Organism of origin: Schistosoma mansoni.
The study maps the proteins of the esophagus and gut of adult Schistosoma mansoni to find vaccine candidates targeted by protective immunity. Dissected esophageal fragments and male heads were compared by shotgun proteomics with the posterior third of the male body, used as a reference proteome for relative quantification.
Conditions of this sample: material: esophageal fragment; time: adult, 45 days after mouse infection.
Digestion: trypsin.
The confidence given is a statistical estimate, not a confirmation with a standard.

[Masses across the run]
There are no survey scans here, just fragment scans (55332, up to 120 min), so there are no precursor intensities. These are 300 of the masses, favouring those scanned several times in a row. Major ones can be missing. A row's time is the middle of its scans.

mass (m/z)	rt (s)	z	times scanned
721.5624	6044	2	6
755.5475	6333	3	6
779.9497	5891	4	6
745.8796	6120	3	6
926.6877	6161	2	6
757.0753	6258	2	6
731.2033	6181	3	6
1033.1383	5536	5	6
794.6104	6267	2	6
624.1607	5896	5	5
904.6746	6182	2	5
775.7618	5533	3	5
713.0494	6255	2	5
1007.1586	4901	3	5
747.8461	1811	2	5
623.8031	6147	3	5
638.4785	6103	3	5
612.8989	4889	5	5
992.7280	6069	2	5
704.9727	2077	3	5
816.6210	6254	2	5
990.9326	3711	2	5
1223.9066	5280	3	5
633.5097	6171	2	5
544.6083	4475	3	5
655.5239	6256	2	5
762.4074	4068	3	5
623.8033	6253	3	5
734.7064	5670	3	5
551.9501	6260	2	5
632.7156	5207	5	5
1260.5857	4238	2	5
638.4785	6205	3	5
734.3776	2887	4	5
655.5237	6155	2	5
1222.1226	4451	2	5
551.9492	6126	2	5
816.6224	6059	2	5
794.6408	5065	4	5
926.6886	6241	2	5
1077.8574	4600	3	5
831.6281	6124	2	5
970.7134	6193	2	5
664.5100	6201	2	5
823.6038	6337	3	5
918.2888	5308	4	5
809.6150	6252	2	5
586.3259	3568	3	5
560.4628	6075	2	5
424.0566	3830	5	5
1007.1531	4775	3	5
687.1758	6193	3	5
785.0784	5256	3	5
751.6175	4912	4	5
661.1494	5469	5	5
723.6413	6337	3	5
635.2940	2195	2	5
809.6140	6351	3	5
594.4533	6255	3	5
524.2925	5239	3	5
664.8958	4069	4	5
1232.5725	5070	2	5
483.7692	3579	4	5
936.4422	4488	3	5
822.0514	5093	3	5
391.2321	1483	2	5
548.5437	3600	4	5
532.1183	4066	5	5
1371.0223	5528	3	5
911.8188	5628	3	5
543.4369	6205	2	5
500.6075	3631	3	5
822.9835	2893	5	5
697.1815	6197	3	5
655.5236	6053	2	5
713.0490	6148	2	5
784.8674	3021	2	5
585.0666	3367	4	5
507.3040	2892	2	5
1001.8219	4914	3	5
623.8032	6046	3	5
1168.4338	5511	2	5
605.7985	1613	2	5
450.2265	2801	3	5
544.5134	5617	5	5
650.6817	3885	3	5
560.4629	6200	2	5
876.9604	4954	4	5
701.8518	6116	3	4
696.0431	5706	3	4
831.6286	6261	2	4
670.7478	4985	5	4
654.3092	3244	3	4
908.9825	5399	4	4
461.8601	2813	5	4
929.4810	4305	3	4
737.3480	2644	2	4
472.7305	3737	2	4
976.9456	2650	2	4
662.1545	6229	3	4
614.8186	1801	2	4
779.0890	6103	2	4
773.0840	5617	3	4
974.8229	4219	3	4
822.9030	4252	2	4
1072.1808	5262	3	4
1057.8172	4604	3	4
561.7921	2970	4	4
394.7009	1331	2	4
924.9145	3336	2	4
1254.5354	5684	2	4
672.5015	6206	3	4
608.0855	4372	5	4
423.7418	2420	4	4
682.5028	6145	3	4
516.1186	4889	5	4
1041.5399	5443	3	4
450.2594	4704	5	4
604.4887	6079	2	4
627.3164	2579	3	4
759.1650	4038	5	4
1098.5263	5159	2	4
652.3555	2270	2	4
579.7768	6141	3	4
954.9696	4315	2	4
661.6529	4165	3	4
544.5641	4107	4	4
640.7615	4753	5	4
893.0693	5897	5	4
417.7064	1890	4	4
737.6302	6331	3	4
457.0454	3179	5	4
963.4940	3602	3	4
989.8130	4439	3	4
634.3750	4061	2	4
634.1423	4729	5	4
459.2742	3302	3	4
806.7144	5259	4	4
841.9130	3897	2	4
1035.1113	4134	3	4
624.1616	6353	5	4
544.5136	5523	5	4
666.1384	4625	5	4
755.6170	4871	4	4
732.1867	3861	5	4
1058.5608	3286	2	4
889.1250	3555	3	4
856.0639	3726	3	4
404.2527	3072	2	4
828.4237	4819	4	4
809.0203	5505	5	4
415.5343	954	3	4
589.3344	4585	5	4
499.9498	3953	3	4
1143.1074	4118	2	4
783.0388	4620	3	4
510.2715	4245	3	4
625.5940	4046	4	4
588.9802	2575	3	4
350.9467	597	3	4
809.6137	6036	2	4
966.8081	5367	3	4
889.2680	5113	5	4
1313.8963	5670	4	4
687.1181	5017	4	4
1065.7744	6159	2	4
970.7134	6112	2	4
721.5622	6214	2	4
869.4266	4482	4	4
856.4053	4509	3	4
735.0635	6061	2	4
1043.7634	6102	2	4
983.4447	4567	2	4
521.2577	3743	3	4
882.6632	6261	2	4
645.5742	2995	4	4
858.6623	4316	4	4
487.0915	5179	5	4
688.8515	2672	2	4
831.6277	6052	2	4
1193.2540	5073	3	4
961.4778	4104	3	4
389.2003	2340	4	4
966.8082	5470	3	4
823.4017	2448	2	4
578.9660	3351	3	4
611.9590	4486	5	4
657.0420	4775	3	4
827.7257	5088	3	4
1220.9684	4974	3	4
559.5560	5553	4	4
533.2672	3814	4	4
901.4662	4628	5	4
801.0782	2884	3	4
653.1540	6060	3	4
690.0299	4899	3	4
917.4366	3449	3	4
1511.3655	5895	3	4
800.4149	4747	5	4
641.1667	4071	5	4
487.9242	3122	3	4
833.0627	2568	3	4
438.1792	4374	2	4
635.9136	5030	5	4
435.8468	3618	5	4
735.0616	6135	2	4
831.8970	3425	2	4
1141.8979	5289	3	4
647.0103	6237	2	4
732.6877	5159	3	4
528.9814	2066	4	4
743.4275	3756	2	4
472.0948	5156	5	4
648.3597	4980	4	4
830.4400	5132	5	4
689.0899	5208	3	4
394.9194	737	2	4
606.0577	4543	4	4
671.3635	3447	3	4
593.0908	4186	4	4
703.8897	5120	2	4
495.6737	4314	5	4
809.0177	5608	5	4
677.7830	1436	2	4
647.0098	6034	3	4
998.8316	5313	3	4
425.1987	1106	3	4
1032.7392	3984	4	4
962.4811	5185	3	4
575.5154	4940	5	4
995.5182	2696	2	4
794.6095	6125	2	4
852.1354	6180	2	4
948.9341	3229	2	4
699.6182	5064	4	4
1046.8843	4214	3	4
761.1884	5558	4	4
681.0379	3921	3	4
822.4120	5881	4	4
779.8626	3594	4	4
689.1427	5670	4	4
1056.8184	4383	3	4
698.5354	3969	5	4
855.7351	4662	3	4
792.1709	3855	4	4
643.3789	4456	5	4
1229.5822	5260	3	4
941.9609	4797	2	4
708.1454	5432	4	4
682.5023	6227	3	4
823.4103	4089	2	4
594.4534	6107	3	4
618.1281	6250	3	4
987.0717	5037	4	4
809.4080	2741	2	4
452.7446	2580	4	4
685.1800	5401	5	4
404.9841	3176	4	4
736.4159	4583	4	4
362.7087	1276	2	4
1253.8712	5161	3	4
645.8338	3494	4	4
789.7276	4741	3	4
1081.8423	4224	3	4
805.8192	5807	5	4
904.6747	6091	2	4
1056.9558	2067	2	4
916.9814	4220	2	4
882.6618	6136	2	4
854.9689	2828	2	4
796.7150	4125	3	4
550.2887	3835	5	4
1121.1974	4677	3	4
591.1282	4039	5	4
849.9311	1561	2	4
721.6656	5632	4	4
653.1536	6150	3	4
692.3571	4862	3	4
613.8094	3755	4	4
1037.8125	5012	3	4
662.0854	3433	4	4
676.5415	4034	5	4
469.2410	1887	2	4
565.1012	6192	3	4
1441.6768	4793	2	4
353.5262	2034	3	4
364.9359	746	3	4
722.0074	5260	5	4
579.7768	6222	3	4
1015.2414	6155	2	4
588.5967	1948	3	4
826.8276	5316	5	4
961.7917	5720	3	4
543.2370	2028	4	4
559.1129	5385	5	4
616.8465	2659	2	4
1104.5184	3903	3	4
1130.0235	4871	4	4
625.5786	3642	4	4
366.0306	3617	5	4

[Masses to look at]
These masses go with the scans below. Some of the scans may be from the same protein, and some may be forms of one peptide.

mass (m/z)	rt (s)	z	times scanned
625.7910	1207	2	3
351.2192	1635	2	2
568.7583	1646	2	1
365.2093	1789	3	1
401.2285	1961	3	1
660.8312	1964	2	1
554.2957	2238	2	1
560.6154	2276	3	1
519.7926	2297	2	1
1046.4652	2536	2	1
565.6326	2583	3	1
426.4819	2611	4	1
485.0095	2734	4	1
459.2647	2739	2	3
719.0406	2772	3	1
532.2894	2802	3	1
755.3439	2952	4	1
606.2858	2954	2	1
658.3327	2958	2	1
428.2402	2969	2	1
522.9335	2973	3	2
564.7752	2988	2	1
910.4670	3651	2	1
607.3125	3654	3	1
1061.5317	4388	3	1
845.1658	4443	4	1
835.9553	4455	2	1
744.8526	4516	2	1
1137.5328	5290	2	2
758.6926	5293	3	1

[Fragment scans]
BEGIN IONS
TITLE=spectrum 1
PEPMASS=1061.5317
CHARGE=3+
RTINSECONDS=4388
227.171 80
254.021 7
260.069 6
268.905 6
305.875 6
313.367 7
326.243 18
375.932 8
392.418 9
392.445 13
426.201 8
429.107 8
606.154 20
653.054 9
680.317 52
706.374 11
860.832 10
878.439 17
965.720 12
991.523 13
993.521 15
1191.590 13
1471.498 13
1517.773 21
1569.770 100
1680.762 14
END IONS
Best match: LLVIDAENGTLSYITWVNNEEKPNMYR
How sure: possible
Protein: DUF5736 domain-containing protein (A0A3Q0KQF3), if the peptide is right
Fragment assignments: b2+ at 227.171 | b3+ at 326.243 | y5+ at 680.317 | y13+ at 1680.762

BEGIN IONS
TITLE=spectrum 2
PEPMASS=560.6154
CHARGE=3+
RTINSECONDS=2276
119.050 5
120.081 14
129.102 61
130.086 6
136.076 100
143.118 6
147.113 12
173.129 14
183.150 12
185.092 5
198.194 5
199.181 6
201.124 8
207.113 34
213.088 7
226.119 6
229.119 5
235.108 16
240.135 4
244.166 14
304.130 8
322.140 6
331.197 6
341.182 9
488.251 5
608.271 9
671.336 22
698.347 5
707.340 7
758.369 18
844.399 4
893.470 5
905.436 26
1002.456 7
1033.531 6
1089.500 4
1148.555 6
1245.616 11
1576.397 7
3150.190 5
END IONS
Best match: YASLPDKFSPNESPK
How sure: confident
Protein: DUF5736 domain-containing protein (A0A3Q0KQF3)
Fragment assignments: Imm-F at 120.081 | y1-H2O+ at 129.102 | y1-NH3+ at 130.086 | Imm-Y at 136.076 | y1+ at 147.113 | internal SL-CO at 173.129 | internal SP at 185.092 | internal SL at 201.124 | a2+ at 207.113 | internal PD at 213.088 | b2+ at 235.108 | y2+ at 244.166 | b3-H2O+ at 304.130 | b3+ at 322.140 | y3+ at 331.197 | internal PDK at 341.182 | internal PDKF at 488.251 | y6+ at 671.336 | y7+ at 758.369 | y8+ at 905.436 | y9+ at 1033.531 | y10+ at 1148.555 | y11+ at 1245.616
Probably mixed in: KNETKDPILLSGTHVMEGSGK, charge 4, m/z 561.05; its peaks: y6+ at 608.271 | y7+ at 707.340 | y8+ at 844.399 | y11+ at 1089.500

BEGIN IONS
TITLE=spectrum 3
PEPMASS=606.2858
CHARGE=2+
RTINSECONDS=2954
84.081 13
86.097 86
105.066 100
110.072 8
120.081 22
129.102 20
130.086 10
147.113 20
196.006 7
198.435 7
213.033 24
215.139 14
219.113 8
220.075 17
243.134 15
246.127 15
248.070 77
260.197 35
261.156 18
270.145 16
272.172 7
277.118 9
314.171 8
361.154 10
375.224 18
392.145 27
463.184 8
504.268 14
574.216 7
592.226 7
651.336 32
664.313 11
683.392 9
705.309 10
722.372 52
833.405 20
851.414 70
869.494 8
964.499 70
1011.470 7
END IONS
Best match: SC[+57.0215]IEAFEDLK
How sure: confident
Protein: Cofilin, actophorin, putative (G4LX89)
Fragment assignments: Imm-K-NH3 at 84.081 | Imm-L/I at 86.097 | Imm-F at 120.081 | y1-H2O+ at 129.102 | y1-NH3+ at 130.086 | y1+ at 147.113 | internal IE-CO at 215.139 | internal AF at 219.113 | a2+ at 220.075 | internal IE at 243.134 | b2+ at 248.070 | y2+ at 260.197 | internal FE at 277.118 | internal IEA at 314.171 | b3+ at 361.154 | y3+ at 375.224 | internal FED at 392.145 | internal AFED at 463.184 | y4+ at 504.268 | y5+ at 651.336 | y6+ at 722.372 | y7-H2O+ at 833.405 | y7+ at 851.414 | y8+ at 964.499

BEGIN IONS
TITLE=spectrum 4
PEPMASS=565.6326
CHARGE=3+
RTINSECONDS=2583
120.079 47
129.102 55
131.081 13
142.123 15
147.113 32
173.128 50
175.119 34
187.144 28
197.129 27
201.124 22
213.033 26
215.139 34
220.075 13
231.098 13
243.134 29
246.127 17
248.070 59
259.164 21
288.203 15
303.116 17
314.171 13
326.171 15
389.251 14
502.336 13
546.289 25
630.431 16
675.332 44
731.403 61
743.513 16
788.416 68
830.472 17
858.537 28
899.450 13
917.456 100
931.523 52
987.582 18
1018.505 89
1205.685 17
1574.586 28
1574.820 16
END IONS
Compared with scan 3, the neutral mass is about 483.32 Da heavier. Recurring here: scan 3's b2+ and y1+. Shifted by that mass: scan 3's y2+ to 743.513 (y6+ here), y3+ to 858.537 (y7+ here), y4+ to 987.582 (y8+ here), y6+ to 1205.685 (y10+ here).
Best match: SC[+57.0215]IEAFEDLKLNKK
How sure: confident
Protein: Cofilin, actophorin, putative (G4LX89)
Fragment assignments: Imm-F at 120.079 | y1-H2O+ at 129.102 | y1+ at 147.113 | a2+ at 220.075 | b2+ at 248.070 | internal IEA at 314.171 | y3+ at 389.251 | y4+ at 502.336 | y5+ at 630.431 | y6+ at 743.513 | y7+ at 858.537 | y8+ at 987.582 | y10+ at 1205.685
Probably mixed in: ITELEEELR, charge 2, m/z 566.30; its peaks: y1+ at 175.119 | b2+ at 215.139 | y2+ at 288.203 | y4+ at 546.289 | y5+ at 675.332 | y6+ at 788.416 | y7+ at 917.456 | y8+ at 1018.505

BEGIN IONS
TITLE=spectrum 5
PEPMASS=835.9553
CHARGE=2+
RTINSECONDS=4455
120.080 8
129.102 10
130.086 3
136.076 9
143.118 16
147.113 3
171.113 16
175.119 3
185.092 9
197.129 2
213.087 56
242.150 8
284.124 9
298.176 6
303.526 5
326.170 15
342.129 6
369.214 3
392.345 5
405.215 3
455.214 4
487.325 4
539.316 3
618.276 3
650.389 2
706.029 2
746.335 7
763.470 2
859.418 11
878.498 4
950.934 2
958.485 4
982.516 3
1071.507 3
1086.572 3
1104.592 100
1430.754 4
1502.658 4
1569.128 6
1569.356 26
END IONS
Best match: GLAPDIPEDLYQLVK
How sure: confident
Protein: Small ribosomal subunit protein uS15 (G4VJD7)
Fragment assignments: y1-H2O+ at 129.102 | y1-NH3+ at 130.086 | Imm-Y at 136.076 | a2+ at 143.118 | y1+ at 147.113 | b2+ at 171.113 | internal PD-CO at 185.092 | internal PD at 213.087 | b3+ at 242.150 | internal APD at 284.124 | internal PDI at 326.170 | internal PED at 342.129 | internal LYQ at 405.215 | internal DIPE at 455.214 | y4+ at 487.325 | internal PEDLY at 618.276 | y5+ at 650.389 | internal PEDLYQ at 746.335 | y6+ at 763.470 | y7+ at 878.498 | y9+ at 1104.592

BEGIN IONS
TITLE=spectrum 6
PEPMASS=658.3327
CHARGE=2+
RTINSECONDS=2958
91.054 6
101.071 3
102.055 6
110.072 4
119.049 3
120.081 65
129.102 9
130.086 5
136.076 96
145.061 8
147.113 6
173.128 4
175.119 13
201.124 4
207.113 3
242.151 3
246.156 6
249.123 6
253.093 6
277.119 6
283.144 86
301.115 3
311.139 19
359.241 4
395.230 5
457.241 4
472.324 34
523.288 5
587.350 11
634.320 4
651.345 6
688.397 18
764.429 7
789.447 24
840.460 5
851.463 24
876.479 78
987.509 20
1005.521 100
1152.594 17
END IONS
Best match: YFESTTDLIAR
How sure: confident
Protein: Doublecortin domain-containing protein (A0A3Q0KS32)
Fragment assignments: Imm-E at 102.055 | Imm-F at 120.081 | Imm-Y at 136.076 | y1+ at 175.119 | y2+ at 246.156 | internal FE-CO at 249.123 | internal FE at 277.119 | a2+ at 283.144 | b2+ at 311.139 | y3+ at 359.241 | y7++ at 395.230 | y4+ at 472.324 | y5+ at 587.350 | y6+ at 688.397 | y7+ at 789.447 | y8+ at 876.479 | y9-H2O+ at 987.509 | y9+ at 1005.521 | y10+ at 1152.594

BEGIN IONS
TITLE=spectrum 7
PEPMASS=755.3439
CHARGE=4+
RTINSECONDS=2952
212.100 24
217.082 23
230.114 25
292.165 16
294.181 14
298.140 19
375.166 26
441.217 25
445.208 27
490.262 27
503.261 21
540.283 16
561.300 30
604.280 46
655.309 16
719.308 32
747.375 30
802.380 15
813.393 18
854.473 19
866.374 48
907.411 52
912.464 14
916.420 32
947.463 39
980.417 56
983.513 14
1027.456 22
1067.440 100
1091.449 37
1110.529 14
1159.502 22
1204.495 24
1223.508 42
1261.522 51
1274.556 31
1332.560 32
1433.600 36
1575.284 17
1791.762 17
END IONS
Best match: ESVFYKPNYVTQETAGHC[+57.0215]C[+57.0215]WASVER
How sure: confident
Protein: DUF5736 domain-containing protein (A0A3Q0KQF3)
Fragment assignments: b2+ at 217.082 | internal TQ at 230.114 | internal YK at 292.165 | b3-H2O+ at 298.140 | internal PNY at 375.166 | b4-H2O+ at 445.208 | y4+ at 490.262 | internal YKPN at 503.261 | y5+ at 561.300 | y6+ at 747.375 | y7+ at 907.411 | b8-H2O+ at 947.463 | y17++ at 1027.456 | y8+ at 1067.440 | b9-H2O+ at 1110.529 | y9+ at 1204.495 | y10+ at 1261.522 | y11+ at 1332.560 | y12+ at 1433.600 | y15+ at 1791.762

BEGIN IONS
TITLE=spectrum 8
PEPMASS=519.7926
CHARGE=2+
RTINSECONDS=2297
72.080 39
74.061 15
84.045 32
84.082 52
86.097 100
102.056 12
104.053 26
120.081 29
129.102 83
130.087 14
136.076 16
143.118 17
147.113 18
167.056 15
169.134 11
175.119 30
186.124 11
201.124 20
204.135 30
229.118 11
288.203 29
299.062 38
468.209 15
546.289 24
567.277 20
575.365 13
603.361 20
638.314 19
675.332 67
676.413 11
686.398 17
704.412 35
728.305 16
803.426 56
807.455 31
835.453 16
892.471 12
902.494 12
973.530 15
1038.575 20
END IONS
Best match: RVFSITMGK
How sure: confident
Protein: DUF5736 domain-containing protein (A0A3Q0KQF3)
Fragment assignments: Imm-V at 72.080 | Imm-T at 74.061 | Imm-K-NH3 at 84.082 | Imm-L/I at 86.097 | Imm-M at 104.053 | Imm-F at 120.081 | y1-H2O+ at 129.102 | y1-NH3+ at 130.087 | y1+ at 147.113 | y2-H2O+ at 186.124 | y2+ at 204.135 | a5+ at 575.365 | b5+ at 603.361 | a6+ at 676.413 | b6-H2O+ at 686.398 | b6+ at 704.412 | a7+ at 807.455 | b7+ at 835.453 | b8+ at 892.471 | p+ at 1038.575
Probably mixed in: QEDLVAVKEEELR, charge 3, m/z 519.94; its peaks: y1+ at 175.119 | y2+ at 288.203 | y4+ at 546.289 | y5+ at 675.332 | y6+ at 803.426 | y7+ at 902.494 | y8+ at 973.530

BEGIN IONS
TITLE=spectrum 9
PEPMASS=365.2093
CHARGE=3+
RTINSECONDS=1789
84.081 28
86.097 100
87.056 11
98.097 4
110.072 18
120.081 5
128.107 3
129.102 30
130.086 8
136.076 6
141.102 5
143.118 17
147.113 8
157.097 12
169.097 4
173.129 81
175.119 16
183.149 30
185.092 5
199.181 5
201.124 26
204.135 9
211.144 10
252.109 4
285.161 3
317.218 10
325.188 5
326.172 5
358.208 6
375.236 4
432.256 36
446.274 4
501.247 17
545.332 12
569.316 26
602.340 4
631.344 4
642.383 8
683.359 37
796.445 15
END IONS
Best match: SLPLNHGLSR
How sure: confident
Protein: Lamin B receptor (ERG24) (A0A3Q0KKM9)
Fragment assignments: Imm-L/I at 86.097 | Imm-N at 87.056 | Imm-H at 110.072 | a2+ at 173.129 | y1+ at 175.119 | internal LP-CO at 183.149 | b2+ at 201.124 | internal LP at 211.144 | internal NH at 252.109 | y5++ at 285.161 | internal PLN at 325.188 | y3-NH3+ at 358.208 | y3+ at 375.236 | y4+ at 432.256 | y5+ at 569.316 | y6+ at 683.359 | y7+ at 796.445

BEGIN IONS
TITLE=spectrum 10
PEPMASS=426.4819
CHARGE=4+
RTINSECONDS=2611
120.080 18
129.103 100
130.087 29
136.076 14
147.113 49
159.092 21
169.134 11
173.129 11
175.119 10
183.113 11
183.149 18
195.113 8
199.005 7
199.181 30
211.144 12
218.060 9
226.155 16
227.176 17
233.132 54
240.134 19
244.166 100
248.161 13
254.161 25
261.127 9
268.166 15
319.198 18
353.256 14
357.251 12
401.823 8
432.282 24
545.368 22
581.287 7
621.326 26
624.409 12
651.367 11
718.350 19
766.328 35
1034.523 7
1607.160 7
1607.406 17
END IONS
Best match: GC[+57.0215]LHLHSTGVGNILPK
How sure: probable
Protein: DUF5736 domain-containing protein (A0A3Q0KQF3)
Fragment assignments: y1-H2O+ at 129.103 | y1-NH3+ at 130.087 | y1+ at 147.113 | b2+ at 218.060 | y2-H2O+ at 226.155 | y2+ at 244.166 | y3+ at 357.251 | b5+ at 581.287 | b6+ at 718.350

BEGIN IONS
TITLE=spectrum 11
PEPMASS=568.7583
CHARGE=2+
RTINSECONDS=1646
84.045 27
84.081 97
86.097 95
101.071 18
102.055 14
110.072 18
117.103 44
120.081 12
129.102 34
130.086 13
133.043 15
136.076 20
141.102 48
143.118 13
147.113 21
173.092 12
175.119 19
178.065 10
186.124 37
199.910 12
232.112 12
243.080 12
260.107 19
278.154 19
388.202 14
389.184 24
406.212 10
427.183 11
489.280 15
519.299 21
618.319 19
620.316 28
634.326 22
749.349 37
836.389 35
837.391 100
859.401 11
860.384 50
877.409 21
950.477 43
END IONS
Best match: VC[+57.0215]QDDIQMK
How sure: confident
Protein: UDP-N-acetylglucosamine diphosphorylase (A0A3Q0KF45)
Fragment assignments: Imm-Q-NH3 at 84.045 | Imm-K-NH3 at 84.081 | Imm-L/I at 86.097 | Imm-Q at 101.071 | y1-H2O+ at 129.102 | y1-NH3+ at 130.086 | Imm-C(cam) at 133.043 | y1+ at 147.113 | a2+ at 232.112 | b2+ at 260.107 | y2+ at 278.154 | y3-H2O+ at 388.202 | y3-NH3+ at 389.184 | y3+ at 406.212 | y4+ at 519.299 | y5+ at 634.326 | y6+ at 749.349 | y7-H2O+ at 859.401 | y7-NH3+ at 860.384 | y7+ at 877.409

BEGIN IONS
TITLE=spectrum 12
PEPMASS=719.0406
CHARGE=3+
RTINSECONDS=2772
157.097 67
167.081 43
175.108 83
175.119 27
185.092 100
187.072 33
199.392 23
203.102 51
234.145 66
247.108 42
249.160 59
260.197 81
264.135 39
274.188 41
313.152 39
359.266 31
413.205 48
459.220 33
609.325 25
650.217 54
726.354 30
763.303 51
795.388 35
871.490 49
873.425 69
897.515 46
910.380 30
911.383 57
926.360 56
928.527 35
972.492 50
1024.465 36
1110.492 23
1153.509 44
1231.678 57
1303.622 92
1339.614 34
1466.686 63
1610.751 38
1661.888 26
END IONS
Best match: TTQYTETVFGRPAQTDVLK
How sure: probable
Protein: Lamin B receptor (ERG24) (A0A3Q0KKM9)
Fragment assignments: a2+ at 175.108 | b2-H2O+ at 185.092 | b2+ at 203.102 | y2+ at 260.197 | b3-H2O+ at 313.152 | y3+ at 359.266 | y8+ at 871.490 | y11+ at 1231.678 | y15+ at 1661.888

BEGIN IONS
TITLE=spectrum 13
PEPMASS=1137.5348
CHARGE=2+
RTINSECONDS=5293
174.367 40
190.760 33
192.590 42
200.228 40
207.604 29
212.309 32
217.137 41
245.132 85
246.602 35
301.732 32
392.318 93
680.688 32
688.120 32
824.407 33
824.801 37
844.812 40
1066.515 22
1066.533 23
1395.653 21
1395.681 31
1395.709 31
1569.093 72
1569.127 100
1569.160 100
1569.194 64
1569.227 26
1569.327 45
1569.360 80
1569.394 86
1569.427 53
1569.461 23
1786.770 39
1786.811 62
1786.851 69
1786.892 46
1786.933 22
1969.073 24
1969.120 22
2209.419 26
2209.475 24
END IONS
Best match: MLDQPYMTDLIEAAAMAYAR
How sure: probable
Protein: Neuroendocrine convertase 2 (A0A3Q0KI37)
Fragment assignments: a2+ at 217.137 | b2+ at 245.132 | y8+ at 824.407 | y10+ at 1066.533 | y13+ at 1395.681 | y16+ at 1786.851

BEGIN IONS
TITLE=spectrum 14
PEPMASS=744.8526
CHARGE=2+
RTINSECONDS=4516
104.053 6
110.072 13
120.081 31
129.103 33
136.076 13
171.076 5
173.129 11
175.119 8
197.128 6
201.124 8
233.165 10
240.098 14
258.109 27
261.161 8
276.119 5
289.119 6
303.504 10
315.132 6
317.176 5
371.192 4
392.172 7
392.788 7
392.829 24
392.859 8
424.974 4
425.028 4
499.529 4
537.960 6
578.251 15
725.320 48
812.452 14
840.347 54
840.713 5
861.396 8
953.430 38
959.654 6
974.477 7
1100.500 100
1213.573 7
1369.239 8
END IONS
Best match: TSSIFLDFWC[+57.0215]GR
How sure: confident
Protein: Lamin B receptor (ERG24) (A0A3Q0KKM9)
Fragment assignments: Imm-F at 120.081 | b2-H2O+ at 171.076 | internal SI-CO at 173.129 | y1+ at 175.119 | internal SI at 201.124 | internal IF-CO at 233.165 | b3-H2O+ at 258.109 | internal IF at 261.161 | b3+ at 276.119 | b4-H2O+ at 371.192 | y3+ at 392.172 | y4+ at 578.251 | y5+ at 725.320 | y6+ at 840.347 | y7+ at 953.430 | y8+ at 1100.500 | y9+ at 1213.573

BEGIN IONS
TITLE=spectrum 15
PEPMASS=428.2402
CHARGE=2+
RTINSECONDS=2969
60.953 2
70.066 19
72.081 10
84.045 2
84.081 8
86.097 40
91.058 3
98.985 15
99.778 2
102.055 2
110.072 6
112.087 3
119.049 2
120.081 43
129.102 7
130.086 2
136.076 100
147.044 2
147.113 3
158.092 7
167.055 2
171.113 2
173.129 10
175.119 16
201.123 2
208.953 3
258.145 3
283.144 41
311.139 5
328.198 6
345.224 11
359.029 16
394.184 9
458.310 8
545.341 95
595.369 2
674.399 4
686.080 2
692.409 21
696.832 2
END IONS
Best match: YFSIGLR
How sure: confident
Protein: UDP-N-acetylglucosamine diphosphorylase (A0A3Q0KF45)
Fragment assignments: Imm-L/I at 86.097 | Imm-R-NH3 at 112.087 | Imm-F at 120.081 | Imm-Y at 136.076 | y1-NH3+ at 158.092 | internal IG at 171.113 | internal SI-CO at 173.129 | y1+ at 175.119 | internal SI at 201.123 | internal SIG at 258.145 | a2+ at 283.144 | b2+ at 311.139 | y3-NH3+ at 328.198 | y3+ at 345.224 | y4+ at 458.310 | y5+ at 545.341 | y6-H2O+ at 674.399 | y6+ at 692.409

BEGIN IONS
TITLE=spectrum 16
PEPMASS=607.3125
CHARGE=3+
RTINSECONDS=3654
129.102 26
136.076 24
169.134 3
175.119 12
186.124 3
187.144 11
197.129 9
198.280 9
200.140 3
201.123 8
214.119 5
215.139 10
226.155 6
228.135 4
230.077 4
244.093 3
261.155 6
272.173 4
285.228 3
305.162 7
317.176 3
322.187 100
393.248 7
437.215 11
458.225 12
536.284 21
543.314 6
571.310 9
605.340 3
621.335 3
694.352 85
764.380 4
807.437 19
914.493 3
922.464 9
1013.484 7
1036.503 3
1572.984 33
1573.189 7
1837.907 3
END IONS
Best match: LTENINVNDLSAVDFR
How sure: confident
Protein: Doublecortin domain-containing protein (A0A3Q0KS32)
Fragment assignments: y1+ at 175.119 | internal NV-CO at 186.124 | a2+ at 187.144 | b2-H2O+ at 197.129 | internal NI-CO at 200.140 | internal LS at 201.123 | internal NV at 214.119 | b2+ at 215.139 | internal NI at 228.135 | internal ND at 230.077 | internal EN at 244.093 | y2-NH3+ at 305.162 | y2+ at 322.187 | y3+ at 437.215 | b4+ at 458.225 | y4+ at 536.284 | a5+ at 543.314 | b5+ at 571.310 | y6+ at 694.352 | y7+ at 807.437 | y8+ at 922.464 | b9+ at 1013.484 | y9+ at 1036.503

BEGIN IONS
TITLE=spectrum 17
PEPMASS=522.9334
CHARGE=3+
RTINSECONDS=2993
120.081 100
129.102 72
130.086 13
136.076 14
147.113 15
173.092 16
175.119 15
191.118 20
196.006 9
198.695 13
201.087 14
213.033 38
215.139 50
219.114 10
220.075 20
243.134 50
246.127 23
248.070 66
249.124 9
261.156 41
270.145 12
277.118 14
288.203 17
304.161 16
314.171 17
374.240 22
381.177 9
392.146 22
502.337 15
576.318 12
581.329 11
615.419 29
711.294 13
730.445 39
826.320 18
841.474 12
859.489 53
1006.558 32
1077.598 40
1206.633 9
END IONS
Relative to scan 4, this peptide measures about 128.10 Da lighter. Shared peaks include scan 4's b2+ and y1+. Shifted by that mass: scan 4's y3+ to 261.156 (y2+ here), y4+ to 374.240 (y3+ here), y5+ to 502.337 (y4+ here), y6+ to 615.419 (y5+ here), y7+ to 730.445 (y6+ here).
Best match: SC[+57.0215]IEAFEDLKLNK
How sure: confident
Protein: Cofilin, actophorin, putative (G4LX89)
Fragment assignments: Imm-F at 120.081 | y1-H2O+ at 129.102 | y1-NH3+ at 130.086 | y1+ at 147.113 | internal EA-CO at 173.092 | internal AF-CO at 191.118 | internal EA at 201.087 | internal IE-CO at 215.139 | internal AF at 219.114 | a2+ at 220.075 | internal IE at 243.134 | b2+ at 248.070 | internal FE-CO at 249.124 | y2+ at 261.156 | internal FE at 277.118 | internal IEA at 314.171 | y3+ at 374.240 | internal FED at 392.146 | y4+ at 502.337 | y5+ at 615.419 | y6+ at 730.445 | y7-H2O+ at 841.474 | y7+ at 859.489 | y8+ at 1006.558 | y9+ at 1077.598 | y10+ at 1206.633

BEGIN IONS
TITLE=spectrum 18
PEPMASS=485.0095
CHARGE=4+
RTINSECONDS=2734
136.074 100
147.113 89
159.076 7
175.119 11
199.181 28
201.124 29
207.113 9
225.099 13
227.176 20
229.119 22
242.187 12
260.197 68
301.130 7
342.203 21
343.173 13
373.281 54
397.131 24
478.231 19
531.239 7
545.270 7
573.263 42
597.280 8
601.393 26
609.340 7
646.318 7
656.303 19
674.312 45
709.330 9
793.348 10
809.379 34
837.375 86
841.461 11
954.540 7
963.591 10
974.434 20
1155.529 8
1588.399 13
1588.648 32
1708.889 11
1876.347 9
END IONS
Best match: ADRTETYHSFKDILLK
How sure: confident
Protein: Cofilin, actophorin, putative (G4LX89)
Fragment assignments: Imm-Y at 136.074 | y1+ at 147.113 | a2+ at 159.076 | internal IL-CO at 199.181 | internal DI-CO at 201.124 | internal HS at 225.099 | internal IL at 227.176 | internal DI at 229.119 | y2-H2O+ at 242.187 | y2+ at 260.197 | internal YH at 301.130 | internal DIL at 342.203 | b3+ at 343.173 | y3+ at 373.281 | internal SFKD at 478.231 | b9++ at 531.239 | a5+ at 545.270 | b5+ at 573.263 | y5+ at 601.393 | a6+ at 646.318 | b6-H2O+ at 656.303 | b6+ at 674.312 | a7+ at 809.379 | b7+ at 837.375 | y8+ at 963.591 | b8+ at 974.434

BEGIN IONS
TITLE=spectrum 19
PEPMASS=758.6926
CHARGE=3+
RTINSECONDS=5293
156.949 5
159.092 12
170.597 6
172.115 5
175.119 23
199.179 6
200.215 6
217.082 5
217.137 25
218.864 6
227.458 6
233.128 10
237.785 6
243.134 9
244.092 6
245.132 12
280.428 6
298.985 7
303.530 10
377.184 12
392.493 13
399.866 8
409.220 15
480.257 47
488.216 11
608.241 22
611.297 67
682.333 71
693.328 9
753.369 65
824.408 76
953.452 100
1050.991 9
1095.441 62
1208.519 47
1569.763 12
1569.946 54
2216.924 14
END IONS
Best match: MLDQPYMTDLIEAAAMAYAR
How sure: confident
Protein: Neuroendocrine convertase 2 (A0A3Q0KI37)
Fragment assignments: y1+ at 175.119 | internal TD at 217.082 | a2+ at 217.137 | internal IE at 243.134 | internal DQ at 244.092 | b2+ at 245.132 | y7++ at 377.184 | y3+ at 409.220 | y4+ at 480.257 | b4+ at 488.216 | internal PYMTD at 608.241 | y5+ at 611.297 | y6+ at 682.333 | y7+ at 753.369 | y8+ at 824.408 | y9+ at 953.452 | b9+ at 1095.441 | b10+ at 1208.519

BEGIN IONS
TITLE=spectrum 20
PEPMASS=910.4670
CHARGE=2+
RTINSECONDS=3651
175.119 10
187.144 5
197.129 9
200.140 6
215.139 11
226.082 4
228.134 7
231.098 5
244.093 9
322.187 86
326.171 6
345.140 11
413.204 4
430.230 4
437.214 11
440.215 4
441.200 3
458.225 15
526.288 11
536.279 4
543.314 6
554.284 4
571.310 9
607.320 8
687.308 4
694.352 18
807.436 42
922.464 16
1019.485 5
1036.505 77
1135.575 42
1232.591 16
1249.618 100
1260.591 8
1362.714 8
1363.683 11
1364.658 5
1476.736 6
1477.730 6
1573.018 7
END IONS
Same neutral mass as scan 16, in a different charge state and at about the same time. Shared peaks include scan 16's y1+, y2+, y3+, y4+, y6+, y7+, y8+ and y9+.
Best match: LTENINVNDLSAVDFR
How sure: confident
Protein: Doublecortin domain-containing protein (A0A3Q0KS32)
Fragment assignments: y1+ at 175.119 | a2+ at 187.144 | b2-H2O+ at 197.129 | internal NI-CO at 200.140 | b2+ at 215.139 | internal EN-H2O at 226.082 | internal NI at 228.134 | internal TE at 231.098 | internal EN at 244.093 | y2+ at 322.187 | b3-H2O+ at 326.171 | internal TEN at 345.140 | a4+ at 430.230 | y3+ at 437.214 | b4-H2O+ at 440.215 | b4-NH3+ at 441.200 | b4+ at 458.225 | y4+ at 536.279 | a5+ at 543.314 | b5-NH3+ at 554.284 | b5+ at 571.310 | y5+ at 607.320 | y6+ at 694.352 | y7+ at 807.436 | y8+ at 922.464 | y9-NH3+ at 1019.485 | y9+ at 1036.505 | y10+ at 1135.575 | y11-NH3+ at 1232.591 | y11+ at 1249.618 | y12+ at 1362.714 | y13+ at 1476.736 | y13+ 13C at 1477.730

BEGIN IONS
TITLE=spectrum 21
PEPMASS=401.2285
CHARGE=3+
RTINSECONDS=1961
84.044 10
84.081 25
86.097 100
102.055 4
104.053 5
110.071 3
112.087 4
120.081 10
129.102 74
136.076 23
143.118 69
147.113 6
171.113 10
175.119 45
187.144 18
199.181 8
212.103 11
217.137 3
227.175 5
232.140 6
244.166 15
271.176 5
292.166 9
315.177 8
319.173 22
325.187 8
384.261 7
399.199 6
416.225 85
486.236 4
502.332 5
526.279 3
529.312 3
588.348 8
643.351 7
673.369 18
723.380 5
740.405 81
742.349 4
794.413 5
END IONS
Best match: GLYKPNLPSGR
How sure: confident
Protein: UDP-N-acetylglucosamine diphosphorylase (A0A3Q0KF45)
Fragment assignments: Imm-K-NH3 at 84.081 | Imm-L/I at 86.097 | Imm-R-NH3 at 112.087 | Imm-Y at 136.076 | a2+ at 143.118 | b2+ at 171.113 | y1+ at 175.119 | internal PN at 212.103 | y2+ at 232.140 | internal YK at 292.166 | y3+ at 319.173 | internal PNL at 325.187 | y4-NH3+ at 399.199 | y4+ at 416.225 | y5+ at 529.312 | y6+ at 643.351 | b6+ at 673.369 | y7-NH3+ at 723.380 | y7+ at 740.405

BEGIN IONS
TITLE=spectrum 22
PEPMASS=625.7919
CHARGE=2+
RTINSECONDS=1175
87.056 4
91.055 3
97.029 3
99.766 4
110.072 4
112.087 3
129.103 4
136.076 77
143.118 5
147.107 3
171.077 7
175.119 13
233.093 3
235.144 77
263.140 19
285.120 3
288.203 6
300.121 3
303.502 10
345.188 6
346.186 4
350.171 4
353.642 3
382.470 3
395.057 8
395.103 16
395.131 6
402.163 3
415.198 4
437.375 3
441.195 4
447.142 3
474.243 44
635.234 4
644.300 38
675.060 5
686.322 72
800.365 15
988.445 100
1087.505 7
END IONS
Best match: YVSTNPDQGNR
How sure: confident
Protein: Doublecortin domain-containing protein (A0A3Q0KS32)
Fragment assignments: Imm-N at 87.056 | Imm-R-NH3 at 112.087 | Imm-Y at 136.076 | y1+ at 175.119 | a2+ at 235.144 | b2+ at 263.140 | y3+ at 346.186 | b3+ at 350.171 | y4+ at 474.243 | b6-H2O+ at 644.300 | y6+ at 686.322 | y7+ at 800.365 | y9+ at 988.445 | y10+ at 1087.505

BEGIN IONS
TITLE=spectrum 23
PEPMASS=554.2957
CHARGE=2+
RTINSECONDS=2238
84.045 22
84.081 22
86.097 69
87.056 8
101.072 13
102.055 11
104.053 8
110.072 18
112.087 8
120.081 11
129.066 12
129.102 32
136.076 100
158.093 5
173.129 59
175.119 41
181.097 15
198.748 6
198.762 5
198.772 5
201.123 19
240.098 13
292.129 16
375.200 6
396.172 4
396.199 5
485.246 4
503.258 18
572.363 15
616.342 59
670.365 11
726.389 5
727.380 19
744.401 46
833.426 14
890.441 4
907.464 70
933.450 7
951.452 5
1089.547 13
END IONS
Best match: SLYQLQAER
How sure: confident
Protein: UDP-N-acetylglucosamine diphosphorylase (A0A3Q0KF45)
Fragment assignments: Imm-E-H2O at 84.045 | Imm-L/I at 86.097 | Imm-Q at 101.072 | Imm-E at 102.055 | Imm-R-NH3 at 112.087 | Imm-Y at 136.076 | y1-NH3+ at 158.093 | a2+ at 173.129 | y1+ at 175.119 | b2+ at 201.123 | internal YQ at 292.129 | y3+ at 375.200 | y4-H2O+ at 485.246 | y4+ at 503.258 | y5+ at 616.342 | y6-H2O+ at 726.389 | y6-NH3+ at 727.380 | y6+ at 744.401 | y7-NH3+ at 890.441 | y7+ at 907.464

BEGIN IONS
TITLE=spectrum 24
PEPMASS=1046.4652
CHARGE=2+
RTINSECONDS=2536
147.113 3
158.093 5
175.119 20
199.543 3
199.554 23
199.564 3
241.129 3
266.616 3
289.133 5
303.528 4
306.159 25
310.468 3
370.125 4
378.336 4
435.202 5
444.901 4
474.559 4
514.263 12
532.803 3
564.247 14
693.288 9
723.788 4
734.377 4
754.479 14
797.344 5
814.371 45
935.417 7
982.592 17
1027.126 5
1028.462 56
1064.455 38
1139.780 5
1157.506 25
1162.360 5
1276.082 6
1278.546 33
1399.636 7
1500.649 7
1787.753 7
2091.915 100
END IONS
Best match: REVEANDVDEIEEEEMR
How sure: confident
Protein: Cofilin, actophorin, putative (G4LX89)
Fragment assignments: y1-NH3+ at 158.093 | y1+ at 175.119 | y2-NH3+ at 289.133 | y2+ at 306.159 | y3+ at 435.202 | b4+ at 514.263 | y4+ at 564.247 | y5+ at 693.288 | b7-NH3+ at 797.344 | b7+ at 814.371 | y7+ at 935.417 | b9+ at 1028.462 | y8+ at 1064.455 | b10+ at 1157.506 | y10+ at 1278.546 | b12+ at 1399.636 | p+ at 2091.915

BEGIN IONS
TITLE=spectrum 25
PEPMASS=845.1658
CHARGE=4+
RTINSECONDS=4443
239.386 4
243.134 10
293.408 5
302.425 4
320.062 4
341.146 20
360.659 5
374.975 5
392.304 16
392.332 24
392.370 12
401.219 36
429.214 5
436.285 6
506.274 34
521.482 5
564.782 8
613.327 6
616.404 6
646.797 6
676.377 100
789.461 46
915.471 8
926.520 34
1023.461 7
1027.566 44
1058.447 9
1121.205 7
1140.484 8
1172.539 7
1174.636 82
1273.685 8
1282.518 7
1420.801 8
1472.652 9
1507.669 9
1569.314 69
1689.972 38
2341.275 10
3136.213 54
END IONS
Best match: ELGFITLNEHNYGEPNEFVFTHIGLPYAR
How sure: probable
Protein: Neuroendocrine convertase 2 (A0A3Q0KI37)
Fragment assignments: b2+ at 243.134 | internal EPN at 341.146 | b4-H2O+ at 429.214 | y4+ at 506.274 | y6+ at 676.377 | y7+ at 789.461 | y8+ at 926.520 | y9+ at 1027.566 | y10+ at 1174.636

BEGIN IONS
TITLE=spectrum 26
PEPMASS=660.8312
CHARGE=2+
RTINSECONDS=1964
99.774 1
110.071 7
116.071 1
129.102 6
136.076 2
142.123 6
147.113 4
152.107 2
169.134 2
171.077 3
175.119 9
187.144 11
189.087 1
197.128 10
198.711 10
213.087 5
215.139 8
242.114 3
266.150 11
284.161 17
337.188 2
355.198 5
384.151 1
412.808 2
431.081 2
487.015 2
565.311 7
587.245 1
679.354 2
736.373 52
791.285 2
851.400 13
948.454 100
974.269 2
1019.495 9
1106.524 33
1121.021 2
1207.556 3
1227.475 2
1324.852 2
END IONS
Best match: LTSAPDGNGGLYR
How sure: confident
Protein: UDP-N-acetylglucosamine diphosphorylase (A0A3Q0KF45)
Fragment assignments: Imm-Y at 136.076 | internal TS-H2O at 171.077 | y1+ at 175.119 | a2+ at 187.144 | internal TS at 189.087 | b2-H2O+ at 197.128 | internal PD at 213.087 | b2+ at 215.139 | b3-H2O+ at 284.161 | b4-H2O+ at 355.198 | internal PDGN at 384.151 | y5+ at 565.311 | y6+ at 679.354 | y7+ at 736.373 | y8+ at 851.400 | y9+ at 948.454 | y10+ at 1019.495 | y11+ at 1106.524

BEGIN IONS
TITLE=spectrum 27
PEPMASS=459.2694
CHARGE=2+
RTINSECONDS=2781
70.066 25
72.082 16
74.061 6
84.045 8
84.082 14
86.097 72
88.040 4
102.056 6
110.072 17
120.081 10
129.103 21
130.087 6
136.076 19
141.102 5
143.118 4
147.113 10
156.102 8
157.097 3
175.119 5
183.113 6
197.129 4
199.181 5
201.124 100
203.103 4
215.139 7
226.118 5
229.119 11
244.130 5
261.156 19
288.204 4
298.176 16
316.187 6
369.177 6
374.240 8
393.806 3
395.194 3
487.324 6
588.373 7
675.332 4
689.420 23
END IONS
Best match: DITTLINK
How sure: confident
Protein: Doublecortin domain-containing protein (A0A3Q0KS32)
Fragment assignments: Imm-T at 74.061 | Imm-K-NH3 at 84.082 | Imm-L/I at 86.097 | a1+ at 88.040 | y1-H2O+ at 129.103 | y1-NH3+ at 130.087 | y1+ at 147.113 | internal IT-H2O at 197.129 | a2+ at 201.124 | internal TT at 203.103 | internal IT at 215.139 | b2+ at 229.119 | y2-NH3+ at 244.130 | y2+ at 261.156 | internal ITT-H2O at 298.176 | internal ITT at 316.187 | y3+ at 374.240 | y4+ at 487.324 | y5+ at 588.373 | y6+ at 689.420

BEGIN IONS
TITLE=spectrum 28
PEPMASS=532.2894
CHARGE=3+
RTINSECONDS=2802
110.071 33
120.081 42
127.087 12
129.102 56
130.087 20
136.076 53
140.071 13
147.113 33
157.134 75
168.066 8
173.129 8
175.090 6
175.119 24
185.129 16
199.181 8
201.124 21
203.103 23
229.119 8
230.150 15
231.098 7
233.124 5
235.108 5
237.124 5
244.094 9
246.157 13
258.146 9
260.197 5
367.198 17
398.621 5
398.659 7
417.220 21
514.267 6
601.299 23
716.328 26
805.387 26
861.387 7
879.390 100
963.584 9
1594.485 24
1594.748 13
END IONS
Against scan 18, the neutral mass is about 342.16 Da lighter. Recurring here: that scan's y1+, y2+ and y8+. Moved by the same mass: scan 18's b5+ to 231.098 (b2+ here).
Best match: TETYHSFKDILLK
How sure: probable
Protein: Cofilin, actophorin, putative (G4LX89)
Fragment assignments: Imm-H at 110.071 | Imm-F at 120.081 | y1-H2O+ at 129.102 | y1-NH3+ at 130.087 | Imm-Y at 136.076 | y1+ at 147.113 | a2+ at 203.103 | b2+ at 231.098 | y2+ at 260.197 | y8+ at 963.584

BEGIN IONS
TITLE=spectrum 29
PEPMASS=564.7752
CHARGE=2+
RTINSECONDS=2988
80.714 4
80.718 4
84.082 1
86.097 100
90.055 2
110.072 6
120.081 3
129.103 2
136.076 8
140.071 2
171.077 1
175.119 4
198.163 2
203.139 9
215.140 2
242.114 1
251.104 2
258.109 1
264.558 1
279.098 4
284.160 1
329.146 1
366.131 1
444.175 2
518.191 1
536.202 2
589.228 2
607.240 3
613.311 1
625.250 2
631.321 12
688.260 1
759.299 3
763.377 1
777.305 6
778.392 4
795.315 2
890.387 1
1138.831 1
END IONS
Best match: YDSSTASTLIA
How sure: confident
Protein: Small ribosomal subunit protein uS15 (G4VJD7)
Fragment assignments: Imm-L/I at 86.097 | y1+ at 90.055 | Imm-Y at 136.076 | y2+ at 203.139 | internal TL at 215.140 | a2+ at 251.104 | b2+ at 279.098 | b3+ at 366.131 | b5-H2O+ at 536.202 | b6-H2O+ at 607.240 | b6+ at 625.250 | b8-H2O+ at 795.315

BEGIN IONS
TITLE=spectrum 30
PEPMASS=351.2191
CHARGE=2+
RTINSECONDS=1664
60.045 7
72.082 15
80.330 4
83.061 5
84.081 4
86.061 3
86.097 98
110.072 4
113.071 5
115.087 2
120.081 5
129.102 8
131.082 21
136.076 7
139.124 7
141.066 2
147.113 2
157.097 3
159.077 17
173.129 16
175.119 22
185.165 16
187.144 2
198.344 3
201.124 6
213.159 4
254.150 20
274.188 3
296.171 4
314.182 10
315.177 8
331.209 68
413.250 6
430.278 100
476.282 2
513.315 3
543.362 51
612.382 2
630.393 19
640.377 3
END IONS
Best match: ASLVGVR
How sure: confident
Protein: Cofilin, actophorin, putative (G4LX89)
Fragment assignments: Imm-S at 60.045 | Imm-V at 72.082 | Imm-L/I at 86.097 | internal VG-CO at 129.102 | a2+ at 131.082 | b2-H2O+ at 141.066 | internal VG at 157.097 | b2+ at 159.077 | internal SL-CO at 173.129 | y1+ at 175.119 | internal LV-CO at 185.165 | internal SL at 201.124 | internal LV at 213.159 | b3-H2O+ at 254.150 | y2+ at 274.188 | y3-NH3+ at 314.182 | y3+ at 331.209 | y4-NH3+ at 413.250 | y4+ at 430.278 | y5+ at 543.362 | y6-H2O+ at 612.382 | y6+ at 630.393

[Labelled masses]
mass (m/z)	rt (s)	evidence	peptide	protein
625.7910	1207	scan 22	YVSTNPDQGNR	Doublecortin domain-containing protein (A0A3Q0KS32)
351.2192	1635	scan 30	ASLVGVR	Cofilin, actophorin, putative (G4LX89)
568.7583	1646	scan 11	VC[+57.0215]QDDIQMK	UDP-N-acetylglucosamine diphosphorylase (A0A3Q0KF45)
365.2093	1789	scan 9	SLPLNHGLSR	Lamin B receptor (ERG24) (A0A3Q0KKM9)
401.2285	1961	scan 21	GLYKPNLPSGR	UDP-N-acetylglucosamine diphosphorylase (A0A3Q0KF45)
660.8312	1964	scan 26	LTSAPDGNGGLYR	UDP-N-acetylglucosamine diphosphorylase (A0A3Q0KF45)
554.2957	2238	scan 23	SLYQLQAER	UDP-N-acetylglucosamine diphosphorylase (A0A3Q0KF45)
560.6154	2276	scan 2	YASLPDKFSPNESPK	DUF5736 domain-containing protein (A0A3Q0KQF3)
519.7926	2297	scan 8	RVFSITMGK	DUF5736 domain-containing protein (A0A3Q0KQF3)
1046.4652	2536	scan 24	REVEANDVDEIEEEEMR	Cofilin, actophorin, putative (G4LX89)
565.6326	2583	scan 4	SC[+57.0215]IEAFEDLKLNKK	Cofilin, actophorin, putative (G4LX89)
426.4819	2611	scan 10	GC[+57.0215]LHLHSTGVGNILPK	DUF5736 domain-containing protein (A0A3Q0KQF3)
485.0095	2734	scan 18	ADRTETYHSFKDILLK	Cofilin, actophorin, putative (G4LX89)
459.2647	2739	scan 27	DITTLINK	Doublecortin domain-containing protein (A0A3Q0KS32)
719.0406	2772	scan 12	TTQYTETVFGRPAQTDVLK	Lamin B receptor (ERG24) (A0A3Q0KKM9)
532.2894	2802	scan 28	TETYHSFKDILLK	Cofilin, actophorin, putative (G4LX89)
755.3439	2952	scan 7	ESVFYKPNYVTQETAGHC[+57.0215]C[+57.0215]WASVER	DUF5736 domain-containing protein (A0A3Q0KQF3)
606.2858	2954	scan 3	SC[+57.0215]IEAFEDLK	Cofilin, actophorin, putative (G4LX89)
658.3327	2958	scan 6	YFESTTDLIAR	Doublecortin domain-containing protein (A0A3Q0KS32)
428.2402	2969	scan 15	YFSIGLR	UDP-N-acetylglucosamine diphosphorylase (A0A3Q0KF45)
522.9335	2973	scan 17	SC[+57.0215]IEAFEDLKLNK	Cofilin, actophorin, putative (G4LX89)
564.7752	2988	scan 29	YDSSTASTLIA	Small ribosomal subunit protein uS15 (G4VJD7)
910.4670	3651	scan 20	LTENINVNDLSAVDFR	Doublecortin domain-containing protein (A0A3Q0KS32)
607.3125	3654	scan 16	LTENINVNDLSAVDFR	Doublecortin domain-containing protein (A0A3Q0KS32)
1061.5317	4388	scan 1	LLVIDAENGTLSYITWVNNEEKPNMYR (uncertain)	DUF5736 domain-containing protein (A0A3Q0KQF3), if the peptide is right
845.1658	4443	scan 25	ELGFITLNEHNYGEPNEFVFTHIGLPYAR	Neuroendocrine convertase 2 (A0A3Q0KI37)
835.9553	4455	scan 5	GLAPDIPEDLYQLVK	Small ribosomal subunit protein uS15 (G4VJD7)
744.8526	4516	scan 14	TSSIFLDFWC[+57.0215]GR	Lamin B receptor (ERG24) (A0A3Q0KKM9)
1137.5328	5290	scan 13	MLDQPYMTDLIEAAAMAYAR	Neuroendocrine convertase 2 (A0A3Q0KI37)
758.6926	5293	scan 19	MLDQPYMTDLIEAAAMAYAR	Neuroendocrine convertase 2 (A0A3Q0KI37)

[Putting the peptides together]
- Scans 2, 7, 8 and 10: 4 peptides of DUF5736 domain-containing protein (A0A3Q0KQF3). These scans cover residues 115-129, 175-190 and 287-320 of its 486 residues. Scan 1 may belong here too.
- Scans 3, 4, 17, 18, 24, 28 and 30: 7 peptides of Cofilin, actophorin, putative (G4LX89). These scans cover residues 10-23, 43-58 and 108-131 of its 135 residues.
- Scans 5 and 29: 2 peptides of Small ribosomal subunit protein uS15 (G4VJD7). These scans cover residues 79-93 and 141-151 of its 151 residues.
- Scans 6, 16, 20, 22 and 27: 4 peptides of Doublecortin domain-containing protein (A0A3Q0KS32). These scans cover residues 18-28, 128-135 and 323-349 of its 409 residues.
- Scans 9, 12 and 14: 3 peptides of Lamin B receptor (ERG24) (A0A3Q0KKM9). These scans cover residues 75-103 and 344-355 of its 606 residues.
- Scans 11, 15, 21, 23 and 26: 5 peptides of UDP-N-acetylglucosamine diphosphorylase (A0A3Q0KF45). These scans cover residues 87-93, 120-139, 213-225 and 353-361 of its 522 residues.
- Scans 13, 19 and 25: 2 peptides of Neuroendocrine convertase 2 (A0A3Q0KI37). These scans cover residues 50-78 and 262-281 of its 656 residues.